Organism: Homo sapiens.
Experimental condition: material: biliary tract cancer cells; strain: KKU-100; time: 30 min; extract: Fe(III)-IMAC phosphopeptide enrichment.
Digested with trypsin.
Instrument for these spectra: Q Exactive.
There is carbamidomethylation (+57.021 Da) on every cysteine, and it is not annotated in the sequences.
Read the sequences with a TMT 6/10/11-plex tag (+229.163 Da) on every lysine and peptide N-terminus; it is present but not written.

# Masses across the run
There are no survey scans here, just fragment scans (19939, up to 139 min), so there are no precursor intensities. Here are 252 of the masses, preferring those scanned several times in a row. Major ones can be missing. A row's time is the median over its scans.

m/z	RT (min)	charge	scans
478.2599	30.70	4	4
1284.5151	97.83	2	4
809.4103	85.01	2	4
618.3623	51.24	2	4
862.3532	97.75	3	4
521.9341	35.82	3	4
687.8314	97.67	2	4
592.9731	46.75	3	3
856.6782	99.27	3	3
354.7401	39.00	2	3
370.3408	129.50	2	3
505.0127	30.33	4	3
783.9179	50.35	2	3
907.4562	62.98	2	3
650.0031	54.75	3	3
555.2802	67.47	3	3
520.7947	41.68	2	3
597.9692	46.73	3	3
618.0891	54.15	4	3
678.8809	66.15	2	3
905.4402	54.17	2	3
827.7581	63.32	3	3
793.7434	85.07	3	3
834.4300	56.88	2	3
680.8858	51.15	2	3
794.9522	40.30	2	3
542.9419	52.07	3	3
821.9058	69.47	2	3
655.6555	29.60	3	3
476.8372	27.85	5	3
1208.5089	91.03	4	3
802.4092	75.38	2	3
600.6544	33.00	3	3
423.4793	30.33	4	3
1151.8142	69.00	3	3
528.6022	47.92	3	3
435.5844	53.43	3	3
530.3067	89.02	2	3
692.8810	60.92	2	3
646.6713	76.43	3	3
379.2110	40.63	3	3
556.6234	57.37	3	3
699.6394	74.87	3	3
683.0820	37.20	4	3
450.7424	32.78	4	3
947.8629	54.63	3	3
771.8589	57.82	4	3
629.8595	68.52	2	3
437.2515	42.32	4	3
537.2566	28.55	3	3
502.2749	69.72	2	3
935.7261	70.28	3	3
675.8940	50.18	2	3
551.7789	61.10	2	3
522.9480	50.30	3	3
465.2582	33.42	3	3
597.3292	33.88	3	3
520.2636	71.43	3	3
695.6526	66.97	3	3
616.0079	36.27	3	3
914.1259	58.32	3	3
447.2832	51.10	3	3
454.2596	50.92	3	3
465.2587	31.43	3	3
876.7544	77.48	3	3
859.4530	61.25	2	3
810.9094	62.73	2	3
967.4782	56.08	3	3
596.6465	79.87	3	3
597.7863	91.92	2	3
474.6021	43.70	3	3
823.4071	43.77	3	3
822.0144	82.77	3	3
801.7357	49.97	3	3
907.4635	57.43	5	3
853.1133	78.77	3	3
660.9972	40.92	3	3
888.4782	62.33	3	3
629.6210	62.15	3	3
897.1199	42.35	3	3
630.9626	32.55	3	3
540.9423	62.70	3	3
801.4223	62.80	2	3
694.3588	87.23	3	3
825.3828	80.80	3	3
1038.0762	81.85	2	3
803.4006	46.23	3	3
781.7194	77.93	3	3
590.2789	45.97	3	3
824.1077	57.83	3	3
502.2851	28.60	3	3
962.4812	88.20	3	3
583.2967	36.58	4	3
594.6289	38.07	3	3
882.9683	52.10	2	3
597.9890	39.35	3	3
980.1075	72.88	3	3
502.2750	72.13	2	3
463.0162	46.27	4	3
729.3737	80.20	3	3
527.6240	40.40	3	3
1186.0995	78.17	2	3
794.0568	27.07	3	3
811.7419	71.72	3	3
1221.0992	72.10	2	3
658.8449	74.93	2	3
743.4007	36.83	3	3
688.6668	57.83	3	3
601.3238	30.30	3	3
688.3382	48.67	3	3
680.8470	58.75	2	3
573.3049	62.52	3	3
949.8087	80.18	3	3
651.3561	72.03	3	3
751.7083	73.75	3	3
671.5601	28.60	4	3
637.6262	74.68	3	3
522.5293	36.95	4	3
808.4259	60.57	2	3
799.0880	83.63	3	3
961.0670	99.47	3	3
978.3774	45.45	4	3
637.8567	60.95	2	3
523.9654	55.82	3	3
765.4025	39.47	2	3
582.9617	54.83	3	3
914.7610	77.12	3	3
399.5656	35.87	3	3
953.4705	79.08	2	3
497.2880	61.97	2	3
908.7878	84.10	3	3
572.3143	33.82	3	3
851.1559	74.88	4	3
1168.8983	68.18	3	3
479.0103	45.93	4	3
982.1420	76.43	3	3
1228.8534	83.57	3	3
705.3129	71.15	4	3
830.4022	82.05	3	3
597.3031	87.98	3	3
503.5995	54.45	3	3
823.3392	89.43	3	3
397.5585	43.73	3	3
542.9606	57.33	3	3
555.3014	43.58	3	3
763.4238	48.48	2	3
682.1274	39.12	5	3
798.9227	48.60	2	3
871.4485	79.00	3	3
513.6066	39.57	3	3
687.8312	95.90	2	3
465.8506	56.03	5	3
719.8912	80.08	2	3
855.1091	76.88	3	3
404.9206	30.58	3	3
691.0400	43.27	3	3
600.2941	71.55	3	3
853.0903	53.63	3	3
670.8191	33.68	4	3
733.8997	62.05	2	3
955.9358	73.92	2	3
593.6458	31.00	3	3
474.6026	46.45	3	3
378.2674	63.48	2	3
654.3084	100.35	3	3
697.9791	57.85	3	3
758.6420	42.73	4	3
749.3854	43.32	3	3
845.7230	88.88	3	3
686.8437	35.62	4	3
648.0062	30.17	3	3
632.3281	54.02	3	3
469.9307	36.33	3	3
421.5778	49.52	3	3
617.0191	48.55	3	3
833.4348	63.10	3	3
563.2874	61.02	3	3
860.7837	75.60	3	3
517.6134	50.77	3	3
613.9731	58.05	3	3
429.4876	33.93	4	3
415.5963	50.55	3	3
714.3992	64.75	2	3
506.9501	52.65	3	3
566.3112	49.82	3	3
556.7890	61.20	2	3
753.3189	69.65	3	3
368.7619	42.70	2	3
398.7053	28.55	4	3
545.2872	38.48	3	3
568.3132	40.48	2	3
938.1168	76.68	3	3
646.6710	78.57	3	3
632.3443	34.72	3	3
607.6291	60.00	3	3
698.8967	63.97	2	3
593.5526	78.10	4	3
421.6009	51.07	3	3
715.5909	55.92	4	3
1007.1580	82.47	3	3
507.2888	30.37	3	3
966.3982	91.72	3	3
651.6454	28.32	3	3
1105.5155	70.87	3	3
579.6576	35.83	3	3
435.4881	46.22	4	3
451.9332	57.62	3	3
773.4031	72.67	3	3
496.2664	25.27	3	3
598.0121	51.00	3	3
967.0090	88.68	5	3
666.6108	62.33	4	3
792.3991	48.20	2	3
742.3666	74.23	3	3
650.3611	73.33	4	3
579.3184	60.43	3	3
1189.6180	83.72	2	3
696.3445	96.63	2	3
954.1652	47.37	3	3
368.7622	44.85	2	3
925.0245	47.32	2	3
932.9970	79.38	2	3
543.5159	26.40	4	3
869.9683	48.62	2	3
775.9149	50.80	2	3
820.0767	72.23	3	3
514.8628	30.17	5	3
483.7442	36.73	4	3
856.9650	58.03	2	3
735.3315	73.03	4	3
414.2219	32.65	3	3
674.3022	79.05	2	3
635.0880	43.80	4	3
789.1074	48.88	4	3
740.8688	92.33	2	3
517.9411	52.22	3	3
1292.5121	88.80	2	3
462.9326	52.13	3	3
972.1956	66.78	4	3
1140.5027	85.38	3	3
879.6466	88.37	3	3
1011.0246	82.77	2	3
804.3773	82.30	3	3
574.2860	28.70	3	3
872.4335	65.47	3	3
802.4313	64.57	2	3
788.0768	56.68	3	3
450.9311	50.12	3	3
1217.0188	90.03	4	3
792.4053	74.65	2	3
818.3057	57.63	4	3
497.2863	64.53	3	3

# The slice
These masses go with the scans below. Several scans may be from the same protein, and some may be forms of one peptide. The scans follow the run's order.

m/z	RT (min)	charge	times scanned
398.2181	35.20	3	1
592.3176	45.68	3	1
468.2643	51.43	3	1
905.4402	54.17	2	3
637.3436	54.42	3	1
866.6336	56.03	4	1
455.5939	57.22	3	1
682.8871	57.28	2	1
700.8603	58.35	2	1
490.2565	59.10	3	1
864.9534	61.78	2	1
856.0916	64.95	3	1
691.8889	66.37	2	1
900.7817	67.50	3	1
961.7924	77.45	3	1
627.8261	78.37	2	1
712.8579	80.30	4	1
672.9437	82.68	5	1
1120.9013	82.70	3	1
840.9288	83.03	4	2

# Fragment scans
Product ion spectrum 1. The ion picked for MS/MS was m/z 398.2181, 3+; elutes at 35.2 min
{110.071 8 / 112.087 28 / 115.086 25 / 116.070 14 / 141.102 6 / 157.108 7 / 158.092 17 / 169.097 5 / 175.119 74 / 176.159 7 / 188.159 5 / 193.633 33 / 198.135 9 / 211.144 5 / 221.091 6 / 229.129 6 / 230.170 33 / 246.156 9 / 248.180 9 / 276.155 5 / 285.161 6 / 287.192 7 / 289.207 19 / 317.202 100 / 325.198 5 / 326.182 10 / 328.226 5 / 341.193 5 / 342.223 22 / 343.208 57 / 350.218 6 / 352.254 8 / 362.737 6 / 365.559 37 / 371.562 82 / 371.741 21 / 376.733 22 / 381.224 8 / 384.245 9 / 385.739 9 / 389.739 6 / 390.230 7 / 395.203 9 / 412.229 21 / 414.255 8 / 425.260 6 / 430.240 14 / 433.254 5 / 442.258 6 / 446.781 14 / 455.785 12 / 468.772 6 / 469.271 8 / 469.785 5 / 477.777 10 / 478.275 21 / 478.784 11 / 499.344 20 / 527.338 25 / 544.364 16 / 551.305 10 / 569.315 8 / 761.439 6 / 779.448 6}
Annotation: 112.087 is imm. R-NH3, 141.102 is PA-CO internal, 157.108 is y1-H2O, 158.092 is y1-NH3, 169.097 is PA internal, 175.119 is y1, 211.144 is PL internal, 229.129 is y2-NH3, 230.170 is intact tag, 246.156 is y2, 289.207 is a1, 317.202 is b1, 325.198 is y3-H2O, 326.182 is y3-NH3, 342.223 is b4^2, 343.208 is y3, 365.559 is precursor-H3PO4^3, 376.733 is b5-H3PO4^2, 389.739 is y7-H3PO4^2, 412.229 is y4-H3PO4, 414.255 is b2, 425.260 is b6-H3PO4^2, 499.344 is a3, 527.338 is b3
Sequence: SPLRS[+79.9663]PAR [0.99]

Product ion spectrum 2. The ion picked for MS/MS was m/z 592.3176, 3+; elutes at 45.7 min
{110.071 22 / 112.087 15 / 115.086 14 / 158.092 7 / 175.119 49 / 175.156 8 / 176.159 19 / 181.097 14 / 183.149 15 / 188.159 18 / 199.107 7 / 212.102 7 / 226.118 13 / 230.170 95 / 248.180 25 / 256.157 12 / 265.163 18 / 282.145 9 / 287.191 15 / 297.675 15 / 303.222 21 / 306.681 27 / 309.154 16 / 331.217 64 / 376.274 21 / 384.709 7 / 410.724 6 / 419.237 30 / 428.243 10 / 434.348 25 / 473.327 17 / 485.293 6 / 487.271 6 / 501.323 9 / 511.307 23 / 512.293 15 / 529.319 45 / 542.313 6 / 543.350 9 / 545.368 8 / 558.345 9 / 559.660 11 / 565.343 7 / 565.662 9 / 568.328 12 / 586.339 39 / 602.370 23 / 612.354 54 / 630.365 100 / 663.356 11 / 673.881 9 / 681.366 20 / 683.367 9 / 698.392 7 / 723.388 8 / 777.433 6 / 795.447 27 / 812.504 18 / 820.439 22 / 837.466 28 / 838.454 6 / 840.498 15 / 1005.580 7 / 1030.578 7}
Annotation: 112.087 is imm. R-NH3, 158.092 is y1-NH3, 175.119 is y1, 181.097 is PT-H2O internal, 199.107 is PT internal, 226.118 is PQ internal, 230.170 is intact tag, 256.157 is y4-H2O^2, 265.163 is y4^2, 303.222 is a1, 306.681 is y5-H3PO4^2, 331.217 is b1, 419.237 is y7-H3PO4^2, 501.323 is a3, 511.307 is b3-H2O, 512.293 is y4-NH3, 529.319 is b3, 559.660 is precursor-H3PO4^3, 602.370 is a4, 612.354 is b4-H2O, 630.365 is b4, 673.881 is y12-H3PO4^2, 812.504 is a6, 837.466 is y7-H3PO4, 840.498 is b6
Sequence: TPTTPLPQT[+79.9663]PTRR [0.35] or T[+79.9663]PTTPLPQTPTRR [0.30] or TPT[+79.9663]TPLPQTPTRR [0.25]
The peaks do not settle the modification site.

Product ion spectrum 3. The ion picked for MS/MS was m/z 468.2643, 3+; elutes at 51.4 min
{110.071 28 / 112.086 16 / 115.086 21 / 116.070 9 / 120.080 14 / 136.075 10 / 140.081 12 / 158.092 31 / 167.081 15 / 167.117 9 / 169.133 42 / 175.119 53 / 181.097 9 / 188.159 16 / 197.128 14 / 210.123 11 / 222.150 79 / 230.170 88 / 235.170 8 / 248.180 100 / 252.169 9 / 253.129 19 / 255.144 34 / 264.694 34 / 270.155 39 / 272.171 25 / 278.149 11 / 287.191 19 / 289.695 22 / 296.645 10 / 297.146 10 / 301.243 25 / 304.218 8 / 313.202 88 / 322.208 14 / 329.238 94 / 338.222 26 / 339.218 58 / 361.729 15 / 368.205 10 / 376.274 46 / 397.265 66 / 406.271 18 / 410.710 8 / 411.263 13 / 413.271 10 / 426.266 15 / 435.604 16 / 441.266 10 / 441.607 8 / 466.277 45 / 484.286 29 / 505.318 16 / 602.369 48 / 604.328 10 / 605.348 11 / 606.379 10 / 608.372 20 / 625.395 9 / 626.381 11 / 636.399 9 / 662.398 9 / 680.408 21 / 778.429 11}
Annotation: 230.170 is intact tag, 301.243 is a1, 329.238 is b1, 376.274 is y1, 435.604 is precursor-H3PO4^3, 505.318 is y2, 602.369 is y3, 606.379 is b4-H3PO4
Sequence: VPPT[+79.9663]PPEK [0.99]

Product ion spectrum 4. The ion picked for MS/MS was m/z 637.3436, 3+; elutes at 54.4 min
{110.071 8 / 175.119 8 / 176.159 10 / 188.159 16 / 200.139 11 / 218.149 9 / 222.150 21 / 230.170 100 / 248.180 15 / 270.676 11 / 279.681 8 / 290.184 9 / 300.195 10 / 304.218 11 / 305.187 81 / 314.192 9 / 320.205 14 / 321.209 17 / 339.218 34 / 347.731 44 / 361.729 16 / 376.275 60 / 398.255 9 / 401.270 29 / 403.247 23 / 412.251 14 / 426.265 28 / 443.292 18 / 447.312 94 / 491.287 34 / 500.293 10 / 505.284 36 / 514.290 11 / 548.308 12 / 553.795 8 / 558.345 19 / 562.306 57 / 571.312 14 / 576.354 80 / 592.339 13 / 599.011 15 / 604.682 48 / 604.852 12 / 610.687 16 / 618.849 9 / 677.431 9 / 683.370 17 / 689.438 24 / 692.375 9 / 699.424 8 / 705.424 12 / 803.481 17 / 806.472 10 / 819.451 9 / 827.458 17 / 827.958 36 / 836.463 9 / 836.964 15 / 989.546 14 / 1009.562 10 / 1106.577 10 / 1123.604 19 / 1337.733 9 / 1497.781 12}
Annotation: 222.150 is b2^2, 230.170 is intact tag, 270.676 is b3^2, 305.187 is b4-H3PO4^2, 361.729 is b5-H3PO4^2, 376.275 is y1, 412.251 is b6-H3PO4^2, 426.265 is b2-NH3, 443.292 is b2, 447.312 is y2, 505.284 is b8-H3PO4^2, 558.345 is y3-H2O, 562.306 is b9-H3PO4^2, 576.354 is y3, 604.682 is precursor-H3PO4^3, 618.849 is b10-H3PO4^2, 683.370 is b11-H3PO4^2, 689.438 is y4, 803.481 is y5, 989.546 is y7, 1009.562 is b8-H3PO4, 1123.604 is b9-H3PO4
Sequence: GRPS[+79.9663]LTGENLEAK [0.98]

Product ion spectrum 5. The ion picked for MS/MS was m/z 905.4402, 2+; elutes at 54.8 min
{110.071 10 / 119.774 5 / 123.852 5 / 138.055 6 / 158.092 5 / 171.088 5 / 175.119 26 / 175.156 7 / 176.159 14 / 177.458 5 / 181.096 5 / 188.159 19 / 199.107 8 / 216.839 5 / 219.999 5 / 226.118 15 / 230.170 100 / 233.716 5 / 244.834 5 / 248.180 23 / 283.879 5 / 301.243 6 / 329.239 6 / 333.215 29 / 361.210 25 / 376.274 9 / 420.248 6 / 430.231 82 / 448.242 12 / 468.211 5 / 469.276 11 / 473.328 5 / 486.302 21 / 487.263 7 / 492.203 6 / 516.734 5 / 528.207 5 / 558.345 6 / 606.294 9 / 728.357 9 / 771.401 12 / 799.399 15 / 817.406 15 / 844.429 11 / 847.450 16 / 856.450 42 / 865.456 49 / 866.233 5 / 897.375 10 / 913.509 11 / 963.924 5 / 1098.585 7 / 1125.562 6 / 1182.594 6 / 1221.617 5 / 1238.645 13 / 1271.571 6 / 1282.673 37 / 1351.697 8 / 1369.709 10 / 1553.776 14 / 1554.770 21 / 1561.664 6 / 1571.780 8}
Annotation: 158.092 is y1-NH3, 175.119 is y1, 226.118 is GAP internal, 230.170 is intact tag, 333.215 is a1, 361.210 is b1, 430.231 is b2-H3PO4, 469.276 is y4-NH3, 486.302 is y4, 528.207 is b2, 728.357 is b6-H3PO4, 799.399 is b7-H3PO4, 856.450 is precursor-H3PO4^2, 897.375 is b7, 913.509 is y8, 1098.585 is y11, 1125.562 is b10-H3PO4, 1282.673 is y13, 1351.697 is y14-H3PO4
Sequence: MS[+79.9663]PSGGAPQTTPTLR [0.99]

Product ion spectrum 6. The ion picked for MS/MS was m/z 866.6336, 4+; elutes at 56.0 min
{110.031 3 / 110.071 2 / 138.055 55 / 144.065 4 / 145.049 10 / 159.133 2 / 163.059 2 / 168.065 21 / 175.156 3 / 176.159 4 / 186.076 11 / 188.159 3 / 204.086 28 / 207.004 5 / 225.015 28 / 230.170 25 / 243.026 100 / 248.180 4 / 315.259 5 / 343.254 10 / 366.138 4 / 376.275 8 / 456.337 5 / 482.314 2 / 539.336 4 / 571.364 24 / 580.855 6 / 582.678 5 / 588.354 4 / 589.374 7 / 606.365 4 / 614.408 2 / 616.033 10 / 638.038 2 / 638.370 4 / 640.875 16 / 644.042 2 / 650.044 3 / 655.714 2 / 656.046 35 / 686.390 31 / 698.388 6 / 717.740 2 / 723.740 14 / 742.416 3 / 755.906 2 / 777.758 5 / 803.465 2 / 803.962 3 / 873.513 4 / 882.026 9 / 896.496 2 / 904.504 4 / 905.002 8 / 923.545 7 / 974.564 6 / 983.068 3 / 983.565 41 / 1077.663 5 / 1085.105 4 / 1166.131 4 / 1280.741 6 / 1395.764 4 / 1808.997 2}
Annotation: none made
Sequence: none found

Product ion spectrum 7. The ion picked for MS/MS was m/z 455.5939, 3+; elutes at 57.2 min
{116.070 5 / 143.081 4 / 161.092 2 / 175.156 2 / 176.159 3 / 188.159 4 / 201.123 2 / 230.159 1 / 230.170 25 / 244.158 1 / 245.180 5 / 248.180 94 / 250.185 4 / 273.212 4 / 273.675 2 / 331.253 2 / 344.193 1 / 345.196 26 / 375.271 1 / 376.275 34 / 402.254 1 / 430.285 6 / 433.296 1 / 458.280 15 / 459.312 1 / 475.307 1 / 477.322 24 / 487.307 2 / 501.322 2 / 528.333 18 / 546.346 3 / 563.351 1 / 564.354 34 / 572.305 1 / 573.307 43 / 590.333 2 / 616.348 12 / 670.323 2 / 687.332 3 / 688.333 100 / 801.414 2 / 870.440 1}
Annotation: 201.123 is IS internal, 230.159 is y2-H2O^2, 230.170 is intact tag, 273.675 is y3-H2O^2, 345.196 is b1, 376.275 is y1, 430.285 is a2, 458.280 is b2, 459.312 is y2-H2O, 477.322 is y2, 546.346 is y3-H2O, 564.354 is y3, 573.307 is b3, 670.323 is b4-H2O, 688.333 is b4, 801.414 is b5, 870.440 is b6-H2O
Sequence: DLDDISTK [0.99]

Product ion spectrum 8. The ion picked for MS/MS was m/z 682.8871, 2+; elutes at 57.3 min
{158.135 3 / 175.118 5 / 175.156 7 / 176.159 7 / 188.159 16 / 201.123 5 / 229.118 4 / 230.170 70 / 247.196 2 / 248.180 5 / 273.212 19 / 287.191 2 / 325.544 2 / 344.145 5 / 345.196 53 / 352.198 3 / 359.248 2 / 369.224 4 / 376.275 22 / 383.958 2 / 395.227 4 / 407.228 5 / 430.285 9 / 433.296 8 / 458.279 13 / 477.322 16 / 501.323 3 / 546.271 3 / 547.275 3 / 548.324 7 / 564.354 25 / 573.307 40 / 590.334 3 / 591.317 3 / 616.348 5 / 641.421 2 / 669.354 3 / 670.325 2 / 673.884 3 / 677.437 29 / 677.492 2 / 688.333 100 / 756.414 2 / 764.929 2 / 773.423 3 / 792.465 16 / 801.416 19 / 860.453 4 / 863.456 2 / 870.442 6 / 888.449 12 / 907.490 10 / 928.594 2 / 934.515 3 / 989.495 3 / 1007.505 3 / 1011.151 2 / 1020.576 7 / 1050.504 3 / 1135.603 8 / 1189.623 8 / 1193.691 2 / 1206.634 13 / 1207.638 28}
Same neutral mass as scan 7, in a different charge state and at about the same time. Shared peaks include scan 7's b1, b2, b3, b4, b5, y1, y2 and y3.
Annotation: 201.123 is IS internal, 229.118 is LD internal, 230.170 is intact tag, 344.145 is LDD internal, 345.196 is b1, 359.248 is y1-NH3, 376.275 is y1, 430.285 is a2, 458.279 is b2, 477.322 is y2, 564.354 is y3, 573.307 is b3, 670.325 is b4-H2O, 673.884 is precursor-H2O^2, 677.437 is y4, 688.333 is b4, 773.423 is a5, 792.465 is y5, 801.416 is b5, 860.453 is a6, 870.442 is b6-H2O, 888.449 is b6, 907.490 is y6, 989.495 is b7, 1020.576 is y7
Sequence: DLDDISTK [0.99]

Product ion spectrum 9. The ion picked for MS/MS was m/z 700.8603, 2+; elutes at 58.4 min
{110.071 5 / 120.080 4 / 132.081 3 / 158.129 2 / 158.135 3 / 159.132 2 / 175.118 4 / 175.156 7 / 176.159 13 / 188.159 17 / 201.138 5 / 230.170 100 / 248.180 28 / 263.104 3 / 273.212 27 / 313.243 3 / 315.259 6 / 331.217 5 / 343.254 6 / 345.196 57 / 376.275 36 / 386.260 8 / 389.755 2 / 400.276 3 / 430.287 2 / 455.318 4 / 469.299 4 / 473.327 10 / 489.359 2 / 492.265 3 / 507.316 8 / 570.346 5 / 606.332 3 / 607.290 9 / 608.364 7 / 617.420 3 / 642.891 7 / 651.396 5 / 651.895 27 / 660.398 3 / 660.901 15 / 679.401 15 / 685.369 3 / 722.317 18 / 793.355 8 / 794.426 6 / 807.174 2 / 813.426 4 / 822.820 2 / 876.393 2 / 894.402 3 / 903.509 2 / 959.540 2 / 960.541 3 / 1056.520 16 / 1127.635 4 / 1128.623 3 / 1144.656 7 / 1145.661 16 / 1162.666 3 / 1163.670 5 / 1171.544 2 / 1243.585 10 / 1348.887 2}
Annotation: 120.080 is imm. F, 230.170 is intact tag, 345.196 is b1, 376.275 is y1, 492.265 is b2, 507.316 is y2, 607.290 is b3, 608.364 is y3, 679.401 is y4, 722.317 is b4, 793.355 is b5, 794.426 is y5, 876.393 is b6-H2O, 894.402 is b6, 1056.520 is y7
Sequence: N[+0.9840]FDDATMK [0.99]

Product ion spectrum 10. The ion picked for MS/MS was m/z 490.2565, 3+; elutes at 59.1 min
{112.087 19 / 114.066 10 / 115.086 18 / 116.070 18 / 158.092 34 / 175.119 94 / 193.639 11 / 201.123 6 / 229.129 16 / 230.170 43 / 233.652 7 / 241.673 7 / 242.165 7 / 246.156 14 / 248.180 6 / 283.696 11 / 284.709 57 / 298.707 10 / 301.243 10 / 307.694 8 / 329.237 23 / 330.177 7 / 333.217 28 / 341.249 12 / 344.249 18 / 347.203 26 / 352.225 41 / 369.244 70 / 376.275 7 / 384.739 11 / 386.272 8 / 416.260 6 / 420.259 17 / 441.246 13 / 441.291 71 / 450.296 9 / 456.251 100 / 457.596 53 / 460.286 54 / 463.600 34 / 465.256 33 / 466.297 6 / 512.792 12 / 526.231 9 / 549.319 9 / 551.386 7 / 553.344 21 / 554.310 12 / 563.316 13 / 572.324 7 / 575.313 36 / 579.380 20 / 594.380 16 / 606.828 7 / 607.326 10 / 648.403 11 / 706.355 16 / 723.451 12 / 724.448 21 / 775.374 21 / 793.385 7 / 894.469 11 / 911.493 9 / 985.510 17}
Annotation: 112.087 is imm. R-NH3, 158.092 is y1-NH3, 175.119 is y1, 193.639 is b1^2, 229.129 is y2-NH3, 230.170 is intact tag, 233.652 is b2-NH3^2, 242.165 is b2^2, 246.156 is y2, 298.707 is b3^2, 330.177 is y3-NH3, 333.217 is b4-H3PO4^2, 347.203 is y3, 386.272 is b1, 456.251 is b6-H3PO4^2, 457.596 is precursor-H3PO4^3, 460.286 is y4, 466.297 is b2-NH3, 512.792 is b7-H3PO4^2, 563.316 is b8-H3PO4^2, 575.313 is y5, 579.380 is b3-NH3, 706.355 is y6, 775.374 is y7-H3PO4, 911.493 is b6-H3PO4, 985.510 is y9-H3PO4
Sequence: RPLS[+79.9663]MDLTAR [0.99]

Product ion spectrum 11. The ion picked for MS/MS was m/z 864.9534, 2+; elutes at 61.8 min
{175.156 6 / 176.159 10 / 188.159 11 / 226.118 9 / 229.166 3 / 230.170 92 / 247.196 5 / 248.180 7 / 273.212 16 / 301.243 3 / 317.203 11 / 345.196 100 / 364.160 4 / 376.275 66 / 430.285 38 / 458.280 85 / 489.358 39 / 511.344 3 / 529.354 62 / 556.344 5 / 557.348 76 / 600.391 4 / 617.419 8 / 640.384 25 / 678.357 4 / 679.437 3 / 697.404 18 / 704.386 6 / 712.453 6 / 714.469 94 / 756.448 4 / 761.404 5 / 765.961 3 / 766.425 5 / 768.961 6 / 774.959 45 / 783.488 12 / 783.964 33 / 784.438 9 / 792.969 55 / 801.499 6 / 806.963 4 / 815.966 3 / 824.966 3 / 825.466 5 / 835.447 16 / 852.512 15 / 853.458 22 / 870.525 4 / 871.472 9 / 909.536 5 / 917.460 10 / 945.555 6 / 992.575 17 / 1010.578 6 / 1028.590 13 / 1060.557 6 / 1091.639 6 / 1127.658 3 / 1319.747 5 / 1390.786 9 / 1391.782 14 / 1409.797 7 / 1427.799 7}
Annotation: 226.118 is PQ internal, 230.170 is intact tag, 317.203 is a1, 345.196 is b1, 376.275 is y1, 430.285 is a2, 458.280 is b2, 489.358 is y2, 529.354 is a3, 557.348 is b3, 600.391 is y3-NH3, 617.419 is y3, 640.384 is b4-CH4SO, 697.404 is b5-CH4SO, 704.386 is b4, 714.469 is y4, 761.404 is b5, 783.488 is y5-H2O, 801.499 is y5, 815.966 is precursor-H3PO4^2, 870.525 is y6-H3PO4, 917.460 is b7-H3PO4
Sequence: DLVM[+15.9949]GS[+79.9663]SPQLK [0.65] or DLVM[+15.9949]GSS[+79.9663]PQLK [0.35]
The peaks do not settle the modification site.

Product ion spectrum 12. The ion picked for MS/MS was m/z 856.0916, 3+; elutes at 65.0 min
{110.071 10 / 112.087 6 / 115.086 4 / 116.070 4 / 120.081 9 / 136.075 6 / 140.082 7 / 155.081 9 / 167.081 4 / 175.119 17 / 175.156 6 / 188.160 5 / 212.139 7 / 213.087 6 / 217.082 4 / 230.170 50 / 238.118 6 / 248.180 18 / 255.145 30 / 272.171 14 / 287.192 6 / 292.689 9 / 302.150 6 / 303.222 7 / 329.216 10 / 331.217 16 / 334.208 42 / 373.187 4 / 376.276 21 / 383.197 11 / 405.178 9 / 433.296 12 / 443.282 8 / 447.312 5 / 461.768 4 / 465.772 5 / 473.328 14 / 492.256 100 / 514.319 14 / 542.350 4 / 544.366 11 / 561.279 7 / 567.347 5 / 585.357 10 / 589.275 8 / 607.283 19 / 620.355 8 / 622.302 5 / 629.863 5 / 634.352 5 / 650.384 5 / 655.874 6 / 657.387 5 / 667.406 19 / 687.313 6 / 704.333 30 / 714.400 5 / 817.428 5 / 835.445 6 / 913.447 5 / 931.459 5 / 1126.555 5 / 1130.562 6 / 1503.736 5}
Annotation: 112.087 is imm. R-NH3, 120.081 is imm. F, 136.075 is imm. Y, 155.081 is PG internal, 175.119 is y1, 230.170 is intact tag, 238.118 is y4-NH3^2, 255.145 is y2-NH3, 272.171 is y2, 292.689 is b3^2, 302.150 is PGF internal, 303.222 is a1, 331.217 is b1, 334.208 is b4-H3PO4^2, 373.187 is PGFA internal, 383.197 is b4^2, 492.256 is y4, 567.347 is b3-NH3, 589.275 is y5-NH3, 634.352 is b10-H3PO4^2, 667.406 is b4-H3PO4, 913.447 is y8-NH3
Sequence: TPRT[+79.9663]PTTPGFAAQNLPNGYPR at M+1 [0.70]

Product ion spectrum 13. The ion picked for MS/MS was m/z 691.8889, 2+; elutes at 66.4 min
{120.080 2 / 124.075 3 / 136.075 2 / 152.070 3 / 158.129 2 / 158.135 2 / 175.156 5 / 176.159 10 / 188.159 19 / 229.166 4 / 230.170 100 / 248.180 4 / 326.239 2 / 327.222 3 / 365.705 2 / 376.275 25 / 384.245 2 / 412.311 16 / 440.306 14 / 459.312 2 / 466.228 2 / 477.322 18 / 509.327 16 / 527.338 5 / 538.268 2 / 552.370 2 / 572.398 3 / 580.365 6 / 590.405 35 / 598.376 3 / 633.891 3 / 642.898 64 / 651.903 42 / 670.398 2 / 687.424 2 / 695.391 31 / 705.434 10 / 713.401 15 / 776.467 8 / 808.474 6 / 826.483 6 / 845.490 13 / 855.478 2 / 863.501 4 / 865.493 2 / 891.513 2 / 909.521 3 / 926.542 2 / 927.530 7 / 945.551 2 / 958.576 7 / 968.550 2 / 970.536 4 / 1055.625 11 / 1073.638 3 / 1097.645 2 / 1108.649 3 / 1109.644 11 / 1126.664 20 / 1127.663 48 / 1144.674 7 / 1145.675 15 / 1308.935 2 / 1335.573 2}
Annotation: 230.170 is intact tag, 327.222 is b1, 376.275 is y1, 412.311 is a2, 440.306 is b2, 459.312 is y2-H2O, 477.322 is y2, 509.327 is b3-H3PO4, 572.398 is y3-H2O, 580.365 is b4-H3PO4, 590.405 is y3, 642.898 is precursor-H3PO4^2, 687.424 is y4-H2O, 695.391 is b5-H3PO4, 705.434 is y4, 776.467 is y5, 808.474 is b6-H3PO4, 845.490 is y6-H3PO4, 909.521 is b7-H3PO4, 958.576 is y7-H3PO4
Sequence: PLS[+79.9663]ADLTK [0.99]

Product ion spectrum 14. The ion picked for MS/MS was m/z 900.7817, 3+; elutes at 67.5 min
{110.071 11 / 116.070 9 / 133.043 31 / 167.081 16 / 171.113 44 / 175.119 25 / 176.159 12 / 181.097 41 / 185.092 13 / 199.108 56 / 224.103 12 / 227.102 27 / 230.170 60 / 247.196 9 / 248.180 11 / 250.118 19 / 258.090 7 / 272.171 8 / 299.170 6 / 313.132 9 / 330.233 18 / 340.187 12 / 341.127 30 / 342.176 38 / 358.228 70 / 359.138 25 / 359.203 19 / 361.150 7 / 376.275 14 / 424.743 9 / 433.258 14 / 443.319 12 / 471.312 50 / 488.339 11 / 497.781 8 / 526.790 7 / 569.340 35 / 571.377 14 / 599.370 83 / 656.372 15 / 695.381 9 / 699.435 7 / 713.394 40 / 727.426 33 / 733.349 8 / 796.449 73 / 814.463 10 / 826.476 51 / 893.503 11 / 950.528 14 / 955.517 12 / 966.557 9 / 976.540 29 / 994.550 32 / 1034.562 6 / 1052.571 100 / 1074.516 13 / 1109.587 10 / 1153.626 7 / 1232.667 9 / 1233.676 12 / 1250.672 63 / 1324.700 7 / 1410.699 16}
Annotation: 133.043 is imm. C(cam), 167.081 is SP-H2O internal, 171.113 is LG internal, 175.119 is y1, 181.097 is PT-H2O internal, 185.092 is SP internal, 199.108 is PT internal, 227.102 is PE internal, 230.170 is intact tag, 258.090 is CP internal, 330.233 is a1, 340.187 is PEL internal, 341.127 is PTC-H2O internal, 342.176 is y3-NH3, 358.228 is b1, 359.138 is PTC internal, 359.203 is y3, 443.319 is a2, 471.312 is b2, 526.790 is y10^2, 569.340 is y5, 571.377 is a3, 599.370 is b3, 656.372 is y6, 695.381 is y7-H2O, 699.435 is a4, 713.394 is y7, 727.426 is b4, 796.449 is b5-H3PO4, 826.476 is y8, 893.503 is b6-H3PO4, 955.517 is y9, 994.550 is b7-H3PO4, 1034.562 is y10-H2O, 1052.571 is y10, 1074.516 is b7-H2O, 1153.626 is y11, 1232.667 is y12-H2O, 1233.676 is y12-H2O+i, 1250.672 is y12, 1410.699 is y13
Sequence: QLQQS[+79.9663]PTPTCPTPELGSPLPSR [0.75] or QLQQSPT[+79.9663]PTCPTPELGSPLPSR [0.20]
The peaks do not settle the modification site.

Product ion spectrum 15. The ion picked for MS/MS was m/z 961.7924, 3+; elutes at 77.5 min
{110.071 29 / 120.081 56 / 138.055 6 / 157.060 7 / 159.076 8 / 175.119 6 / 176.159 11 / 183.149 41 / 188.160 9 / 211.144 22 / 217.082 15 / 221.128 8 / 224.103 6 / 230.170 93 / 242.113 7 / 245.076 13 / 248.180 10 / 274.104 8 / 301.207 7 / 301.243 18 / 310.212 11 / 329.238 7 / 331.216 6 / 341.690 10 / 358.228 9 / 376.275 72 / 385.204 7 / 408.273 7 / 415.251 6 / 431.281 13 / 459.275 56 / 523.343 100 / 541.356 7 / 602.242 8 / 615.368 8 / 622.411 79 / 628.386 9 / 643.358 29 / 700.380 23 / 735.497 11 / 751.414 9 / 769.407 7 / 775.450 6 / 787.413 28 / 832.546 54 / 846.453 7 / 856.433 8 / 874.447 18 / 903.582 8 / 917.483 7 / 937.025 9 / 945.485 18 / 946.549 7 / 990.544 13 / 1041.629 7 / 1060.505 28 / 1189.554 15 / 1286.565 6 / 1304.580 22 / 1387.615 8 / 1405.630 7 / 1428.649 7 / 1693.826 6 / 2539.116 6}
Annotation: 120.081 is imm. F, 159.076 is GT internal, 183.149 is PI-CO internal, 211.144 is PI internal, 217.082 is DT internal, 224.103 is PSG-H2O internal, 230.170 is intact tag, 242.113 is PSG internal, 245.076 is DE internal, 274.104 is SAD internal, 301.207 is b1, 310.212 is PIV internal, 358.228 is b2, 376.275 is y1, 431.281 is a3, 459.275 is b3, 523.343 is y2, 615.368 is a5, 622.411 is y3, 643.358 is b5, 700.380 is b6, 735.497 is y4, 769.407 is b7-H2O, 787.413 is b7, 832.546 is y5, 846.453 is a8, 856.433 is b8-H2O, 874.447 is b8, 903.582 is y6, 917.483 is a9, 945.485 is b9, 1060.505 is b10, 1189.554 is b11, 1286.565 is b12-H2O, 1304.580 is b12, 1387.615 is b13-H2O, 1405.630 is b13
Sequence: AGTPSGSSADEDTFSS[+79.9663]SSAPIVFK [0.25] or AGTPSGSSADEDTFS[+79.9663]SSSAPIVFK [0.25] or AGTPSGSSADEDTFSSS[+79.9663]SAPIVFK [0.20] or AGTPSGSSADEDTFSSSS[+79.9663]APIVFK [0.20]
The peaks do not settle the modification site.

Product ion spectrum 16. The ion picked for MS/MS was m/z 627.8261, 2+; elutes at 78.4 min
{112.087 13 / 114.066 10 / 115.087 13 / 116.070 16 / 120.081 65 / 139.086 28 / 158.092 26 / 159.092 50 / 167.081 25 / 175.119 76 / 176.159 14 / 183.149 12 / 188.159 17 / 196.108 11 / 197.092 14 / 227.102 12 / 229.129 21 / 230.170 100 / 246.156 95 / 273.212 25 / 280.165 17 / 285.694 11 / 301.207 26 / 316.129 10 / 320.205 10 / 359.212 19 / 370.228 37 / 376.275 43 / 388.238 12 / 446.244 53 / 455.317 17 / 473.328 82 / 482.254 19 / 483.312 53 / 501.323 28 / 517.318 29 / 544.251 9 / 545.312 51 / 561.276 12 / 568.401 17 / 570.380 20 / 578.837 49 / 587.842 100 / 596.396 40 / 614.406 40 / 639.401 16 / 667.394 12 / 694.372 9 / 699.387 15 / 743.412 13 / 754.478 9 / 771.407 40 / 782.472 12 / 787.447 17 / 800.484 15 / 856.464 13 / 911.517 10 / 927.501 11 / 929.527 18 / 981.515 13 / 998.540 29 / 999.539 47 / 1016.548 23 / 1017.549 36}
Annotation: 112.087 is imm. R-NH3, 158.092 is y1-NH3, 159.092 is imm. W, 175.119 is y1, 229.129 is y2-NH3, 230.170 is intact tag, 246.156 is y2, 273.212 is a1, 301.207 is b1, 370.228 is b2-H3PO4, 483.312 is b3-H3PO4, 544.251 is y4-NH3, 561.276 is y4, 578.837 is precursor-H3PO4^2, 596.396 is b4-H3PO4, 694.372 is b4, 782.472 is b5-H3PO4, 787.447 is y6, 856.464 is y7-H3PO4, 911.517 is b6-H3PO4
Sequence: AS[+79.9663]LIWEAR [0.99]

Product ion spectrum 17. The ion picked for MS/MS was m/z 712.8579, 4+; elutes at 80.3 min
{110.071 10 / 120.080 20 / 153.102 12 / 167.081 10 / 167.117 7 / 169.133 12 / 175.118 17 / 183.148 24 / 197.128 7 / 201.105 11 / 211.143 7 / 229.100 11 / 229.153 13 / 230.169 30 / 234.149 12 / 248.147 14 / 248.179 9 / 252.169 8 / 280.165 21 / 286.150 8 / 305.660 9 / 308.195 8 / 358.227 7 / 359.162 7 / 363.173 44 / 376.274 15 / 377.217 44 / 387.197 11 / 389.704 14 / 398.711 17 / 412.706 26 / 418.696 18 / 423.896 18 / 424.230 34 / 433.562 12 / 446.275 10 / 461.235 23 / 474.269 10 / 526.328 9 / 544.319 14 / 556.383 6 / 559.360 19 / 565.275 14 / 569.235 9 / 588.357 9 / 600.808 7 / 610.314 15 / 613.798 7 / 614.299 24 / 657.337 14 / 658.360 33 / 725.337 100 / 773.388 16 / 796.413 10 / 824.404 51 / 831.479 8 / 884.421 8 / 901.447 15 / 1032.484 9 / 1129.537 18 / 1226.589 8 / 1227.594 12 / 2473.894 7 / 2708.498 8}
Annotation: 110.071 is imm. H, 169.133 is VP-CO internal, 175.118 is y1, 183.148 is PL-CO internal, 197.128 is VP internal, 201.105 is PM-CO internal, 211.143 is PL internal, 229.100 is PM internal, 230.169 is intact tag, 248.147 is b3^2, 286.150 is y2-NH3, 305.660 is b4^2, 308.195 is PPL internal, 358.227 is b2, 363.173 is b5^2, 387.197 is y6^2, 412.706 is b6^2, 461.235 is b7^2, 544.319 is y4, 565.275 is y9^2, 569.235 is PPMQN[+0.9840] internal, 600.808 is b10-H3PO4^2, 610.314 is b4, 613.798 is y10^2, 614.299 is y10^2+i, 658.360 is y5, 725.337 is b5, 773.388 is y6, 796.413 is a6, 824.404 is b6, 884.421 is y7-NH3, 901.447 is y7, 1032.484 is y8, 1129.537 is y9, 1226.589 is y10, 1227.594 is y10+i
Sequence: AGHDDVPPLS[+79.9663]PLLPPMQN[+0.9840]NQIQR at M+1 [0.85]

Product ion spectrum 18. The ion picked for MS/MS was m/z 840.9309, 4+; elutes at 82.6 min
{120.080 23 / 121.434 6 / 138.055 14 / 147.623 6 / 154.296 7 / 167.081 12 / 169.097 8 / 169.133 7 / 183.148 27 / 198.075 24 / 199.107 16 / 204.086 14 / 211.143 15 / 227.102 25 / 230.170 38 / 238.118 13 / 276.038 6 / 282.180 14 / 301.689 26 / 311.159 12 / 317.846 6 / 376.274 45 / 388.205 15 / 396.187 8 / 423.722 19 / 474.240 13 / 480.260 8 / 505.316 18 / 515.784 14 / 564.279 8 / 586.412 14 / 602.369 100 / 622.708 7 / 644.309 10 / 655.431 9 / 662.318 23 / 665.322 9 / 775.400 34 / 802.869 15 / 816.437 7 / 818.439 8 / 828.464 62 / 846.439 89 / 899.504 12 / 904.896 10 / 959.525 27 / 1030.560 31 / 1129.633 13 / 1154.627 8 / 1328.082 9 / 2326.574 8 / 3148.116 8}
Annotation: 169.097 is PA internal, 183.148 is PL-CO internal, 199.107 is TP internal, 211.143 is PL internal, 227.102 is PE internal, 230.170 is intact tag, 282.180 is PLA internal, 301.689 is y3^2, 376.274 is y1, 474.240 is b2, 505.316 is y2, 602.369 is y3, 644.309 is b4-H2O, 662.318 is b4, 775.400 is b5, 816.437 is precursor-H3PO4^4, 818.439 is a6, 828.464 is y5, 846.439 is b6, 899.504 is y6, 959.525 is b7, 1030.560 is b8, 1129.633 is b9, 1154.627 is y9
Sequence: EDSTLALAVGSES[+79.9663]PLATPASPSAAPEPEK [0.35] or EDSTLALAVGSESPLAT[+79.9663]PASPSAAPEPEK [0.20] or EDSTLALAVGSESPLATPAS[+79.9663]PSAAPEPEK [0.20] or EDSTLALAVGS[+79.9663]ESPLATPASPSAAPEPEK [0.10]
The peaks do not settle the modification site.

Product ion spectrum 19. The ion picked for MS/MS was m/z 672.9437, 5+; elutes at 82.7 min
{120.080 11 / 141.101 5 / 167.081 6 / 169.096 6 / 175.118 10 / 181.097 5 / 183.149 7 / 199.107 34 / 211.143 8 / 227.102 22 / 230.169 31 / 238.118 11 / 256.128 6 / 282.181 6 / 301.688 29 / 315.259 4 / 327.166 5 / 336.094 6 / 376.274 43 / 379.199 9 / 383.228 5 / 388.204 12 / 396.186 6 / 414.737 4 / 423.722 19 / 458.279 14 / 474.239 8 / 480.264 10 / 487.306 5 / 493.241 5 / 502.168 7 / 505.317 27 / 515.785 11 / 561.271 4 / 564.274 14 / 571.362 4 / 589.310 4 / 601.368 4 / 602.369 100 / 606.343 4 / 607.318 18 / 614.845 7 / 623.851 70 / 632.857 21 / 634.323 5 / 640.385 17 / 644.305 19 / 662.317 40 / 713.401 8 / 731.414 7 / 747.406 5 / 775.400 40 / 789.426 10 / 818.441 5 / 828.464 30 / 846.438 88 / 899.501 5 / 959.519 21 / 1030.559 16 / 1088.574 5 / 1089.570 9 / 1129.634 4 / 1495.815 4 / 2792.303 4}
Annotation: 141.101 is PA-CO internal, 169.096 is PA internal, 181.097 is TP-H2O internal, 183.149 is PL-CO internal, 199.107 is TP internal, 211.143 is PL internal, 227.102 is PE internal, 230.169 is intact tag, 238.118 is PAS-H2O internal, 256.128 is PAS internal, 282.181 is PLA internal, 301.688 is y3^2, 327.166 is PSAA internal, 376.274 is y1, 383.228 is PLAT internal, 414.737 is y5^2, 474.239 is b2, 487.306 is y2-H2O, 505.317 is y2, 561.271 is b3, 602.369 is y3, 634.323 is a4, 644.305 is b4-H2O, 662.317 is b4, 713.401 is y4-H2O, 731.414 is y4, 747.406 is a5, 775.400 is b5, 818.441 is a6, 828.464 is y5, 846.438 is b6, 899.501 is y6, 959.519 is b7, 1030.559 is b8, 1129.634 is b9
Sequence: EDSTLALAVGSES[+79.9663]PLATPASPSAAPEPEK [0.40] or EDSTLALAVGSESPLATPAS[+79.9663]PSAAPEPEK [0.20] or EDSTLALAVGSESPLAT[+79.9663]PASPSAAPEPEK [0.20] or EDSTLALAVGS[+79.9663]ESPLATPASPSAAPEPEK [0.15]
The peaks do not settle the modification site.

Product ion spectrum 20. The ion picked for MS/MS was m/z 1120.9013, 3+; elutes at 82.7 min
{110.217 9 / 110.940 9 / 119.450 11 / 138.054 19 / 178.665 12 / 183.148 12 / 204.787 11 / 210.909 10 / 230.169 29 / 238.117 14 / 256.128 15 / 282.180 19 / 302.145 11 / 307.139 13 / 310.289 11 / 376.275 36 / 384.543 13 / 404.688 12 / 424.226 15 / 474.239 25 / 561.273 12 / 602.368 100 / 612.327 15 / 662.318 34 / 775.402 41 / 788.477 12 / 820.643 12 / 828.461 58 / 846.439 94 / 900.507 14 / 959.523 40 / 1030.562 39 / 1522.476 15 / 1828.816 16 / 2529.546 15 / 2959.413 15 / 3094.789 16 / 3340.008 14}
Annotation: 230.169 is intact tag, 238.117 is PSA-H2O internal, 256.128 is PSA internal, 282.180 is PLA internal, 376.275 is y1, 474.239 is b2, 561.273 is b3, 602.368 is y3, 612.327 is y10-H3PO4^2, 662.318 is b4, 775.402 is b5, 828.461 is y5, 846.439 is b6, 959.523 is b7, 1030.562 is b8
Sequence: EDSTLALAVGSESPLATPAS[+79.9663]PSAAPEPEK [0.45] or EDSTLALAVGSESPLATPASPS[+79.9663]AAPEPEK [0.20] or EDSTLALAVGSES[+79.9663]PLATPASPSAAPEPEK [0.10] or EDSTLALAVGSESPLAT[+79.9663]PASPSAAPEPEK [0.05]
The peaks do not settle the modification site.

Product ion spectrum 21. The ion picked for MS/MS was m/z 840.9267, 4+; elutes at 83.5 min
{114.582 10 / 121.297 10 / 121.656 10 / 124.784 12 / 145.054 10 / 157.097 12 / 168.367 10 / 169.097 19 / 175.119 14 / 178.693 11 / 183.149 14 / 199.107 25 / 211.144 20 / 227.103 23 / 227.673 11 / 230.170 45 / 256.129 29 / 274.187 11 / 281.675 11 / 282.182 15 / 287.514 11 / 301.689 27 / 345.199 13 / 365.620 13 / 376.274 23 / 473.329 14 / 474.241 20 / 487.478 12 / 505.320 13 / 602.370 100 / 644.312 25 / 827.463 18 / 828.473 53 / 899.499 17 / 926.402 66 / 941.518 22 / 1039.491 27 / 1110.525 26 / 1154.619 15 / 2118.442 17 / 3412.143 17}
Annotation: 157.097 is VG internal, 169.097 is PA internal, 183.149 is PL-CO internal, 199.107 is TP internal, 211.144 is PL internal, 227.103 is PE internal, 230.170 is intact tag, 256.129 is PAS internal, 282.182 is PLA internal, 301.689 is y3^2, 376.274 is y1, 474.241 is b2, 505.320 is y2, 602.370 is y3, 644.312 is b4-H3PO4, 828.473 is y5, 899.499 is y6, 926.402 is b6, 941.518 is b7-H3PO4, 1039.491 is b7, 1110.525 is b8, 1154.619 is y9
Sequence: EDS[+79.9663]TLALAVGSESPLATPASPSAAPEPEK [0.55] or EDST[+79.9663]LALAVGSESPLATPASPSAAPEPEK [0.35]
The peaks do not settle the modification site.

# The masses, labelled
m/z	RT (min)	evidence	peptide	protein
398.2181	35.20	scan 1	SPLRS[+79.9663]PAR	KIAA1671
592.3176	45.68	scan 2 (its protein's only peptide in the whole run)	TPTTPLPQT[+79.9663]PTRR (site uncertain)	FRS2 (rests on one peptide)
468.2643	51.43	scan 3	VPPT[+79.9663]PPEK	KIAA1671
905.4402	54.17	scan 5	MS[+79.9663]PSGGAPQTTPTLR	KIAA1671
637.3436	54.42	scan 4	GRPS[+79.9663]LTGENLEAK	KIAA1671
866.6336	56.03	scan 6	not assigned	-
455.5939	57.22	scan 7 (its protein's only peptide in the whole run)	DLDDISTK	FIBP (rests on one peptide)
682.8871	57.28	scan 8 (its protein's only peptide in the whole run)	DLDDISTK	FIBP (rests on one peptide)
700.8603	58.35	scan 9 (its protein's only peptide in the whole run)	N[+0.9840]FDDATMK	CNN2 (rests on one peptide)
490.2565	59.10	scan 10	RPLS[+79.9663]MDLTAR	KIAA1671
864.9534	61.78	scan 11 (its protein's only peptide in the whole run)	DLVM[+15.9949]GS[+79.9663]SPQLK (site uncertain)	SOWAHC (rests on one peptide)
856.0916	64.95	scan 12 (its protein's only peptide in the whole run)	TPRT[+79.9663]PTTPGFAAQNLPNGYPR at M+1 (uncertain)	FRS2, if the peptide is right (rests on one peptide)
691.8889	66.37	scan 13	PLS[+79.9663]ADLTK	KIAA1671
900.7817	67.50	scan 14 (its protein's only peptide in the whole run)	QLQQS[+79.9663]PTPTCPTPELGSPLPSR (site uncertain)	CDAN1 (rests on one peptide)
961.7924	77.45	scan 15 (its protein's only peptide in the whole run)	AGTPSGSSADEDTFSS[+79.9663]SSAPIVFK (site uncertain)	SOCS6 (rests on one peptide)
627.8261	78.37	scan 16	AS[+79.9663]LIWEAR	KIAA1671
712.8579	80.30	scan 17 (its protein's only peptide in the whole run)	AGHDDVPPLS[+79.9663]PLLPPMQN[+0.9840]NQIQR at M+1	SOCS6 (rests on one peptide)
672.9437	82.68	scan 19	EDSTLALAVGSES[+79.9663]PLATPASPSAAPEPEK (site uncertain)	KIAA1671
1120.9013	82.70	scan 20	EDSTLALAVGSESPLATPAS[+79.9663]PSAAPEPEK (site uncertain)	KIAA1671
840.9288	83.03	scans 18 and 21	EDS[+79.9663]TLALAVGSESPLATPASPSAAPEPEK (site uncertain)	KIAA1671

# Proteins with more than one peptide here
- Scans 1, 3, 4, 5, 10, 13, 16, 18, 19, 20 and 21: 8 peptides of Uncharacterized protein KIAA1671 (KIAA1671, Q9BY89). These scans cover residues 52-59, 267-274, 281-290, 446-474, 506-513, 796-803, 1153-1167 and 1438-1450 of its 1806 residues.
- Scans 15 and 17: 2 peptides of Suppressor of cytokine signaling 6 (SOCS6, O14544). These scans cover residues 91-114 and 302-324 of its 535 residues.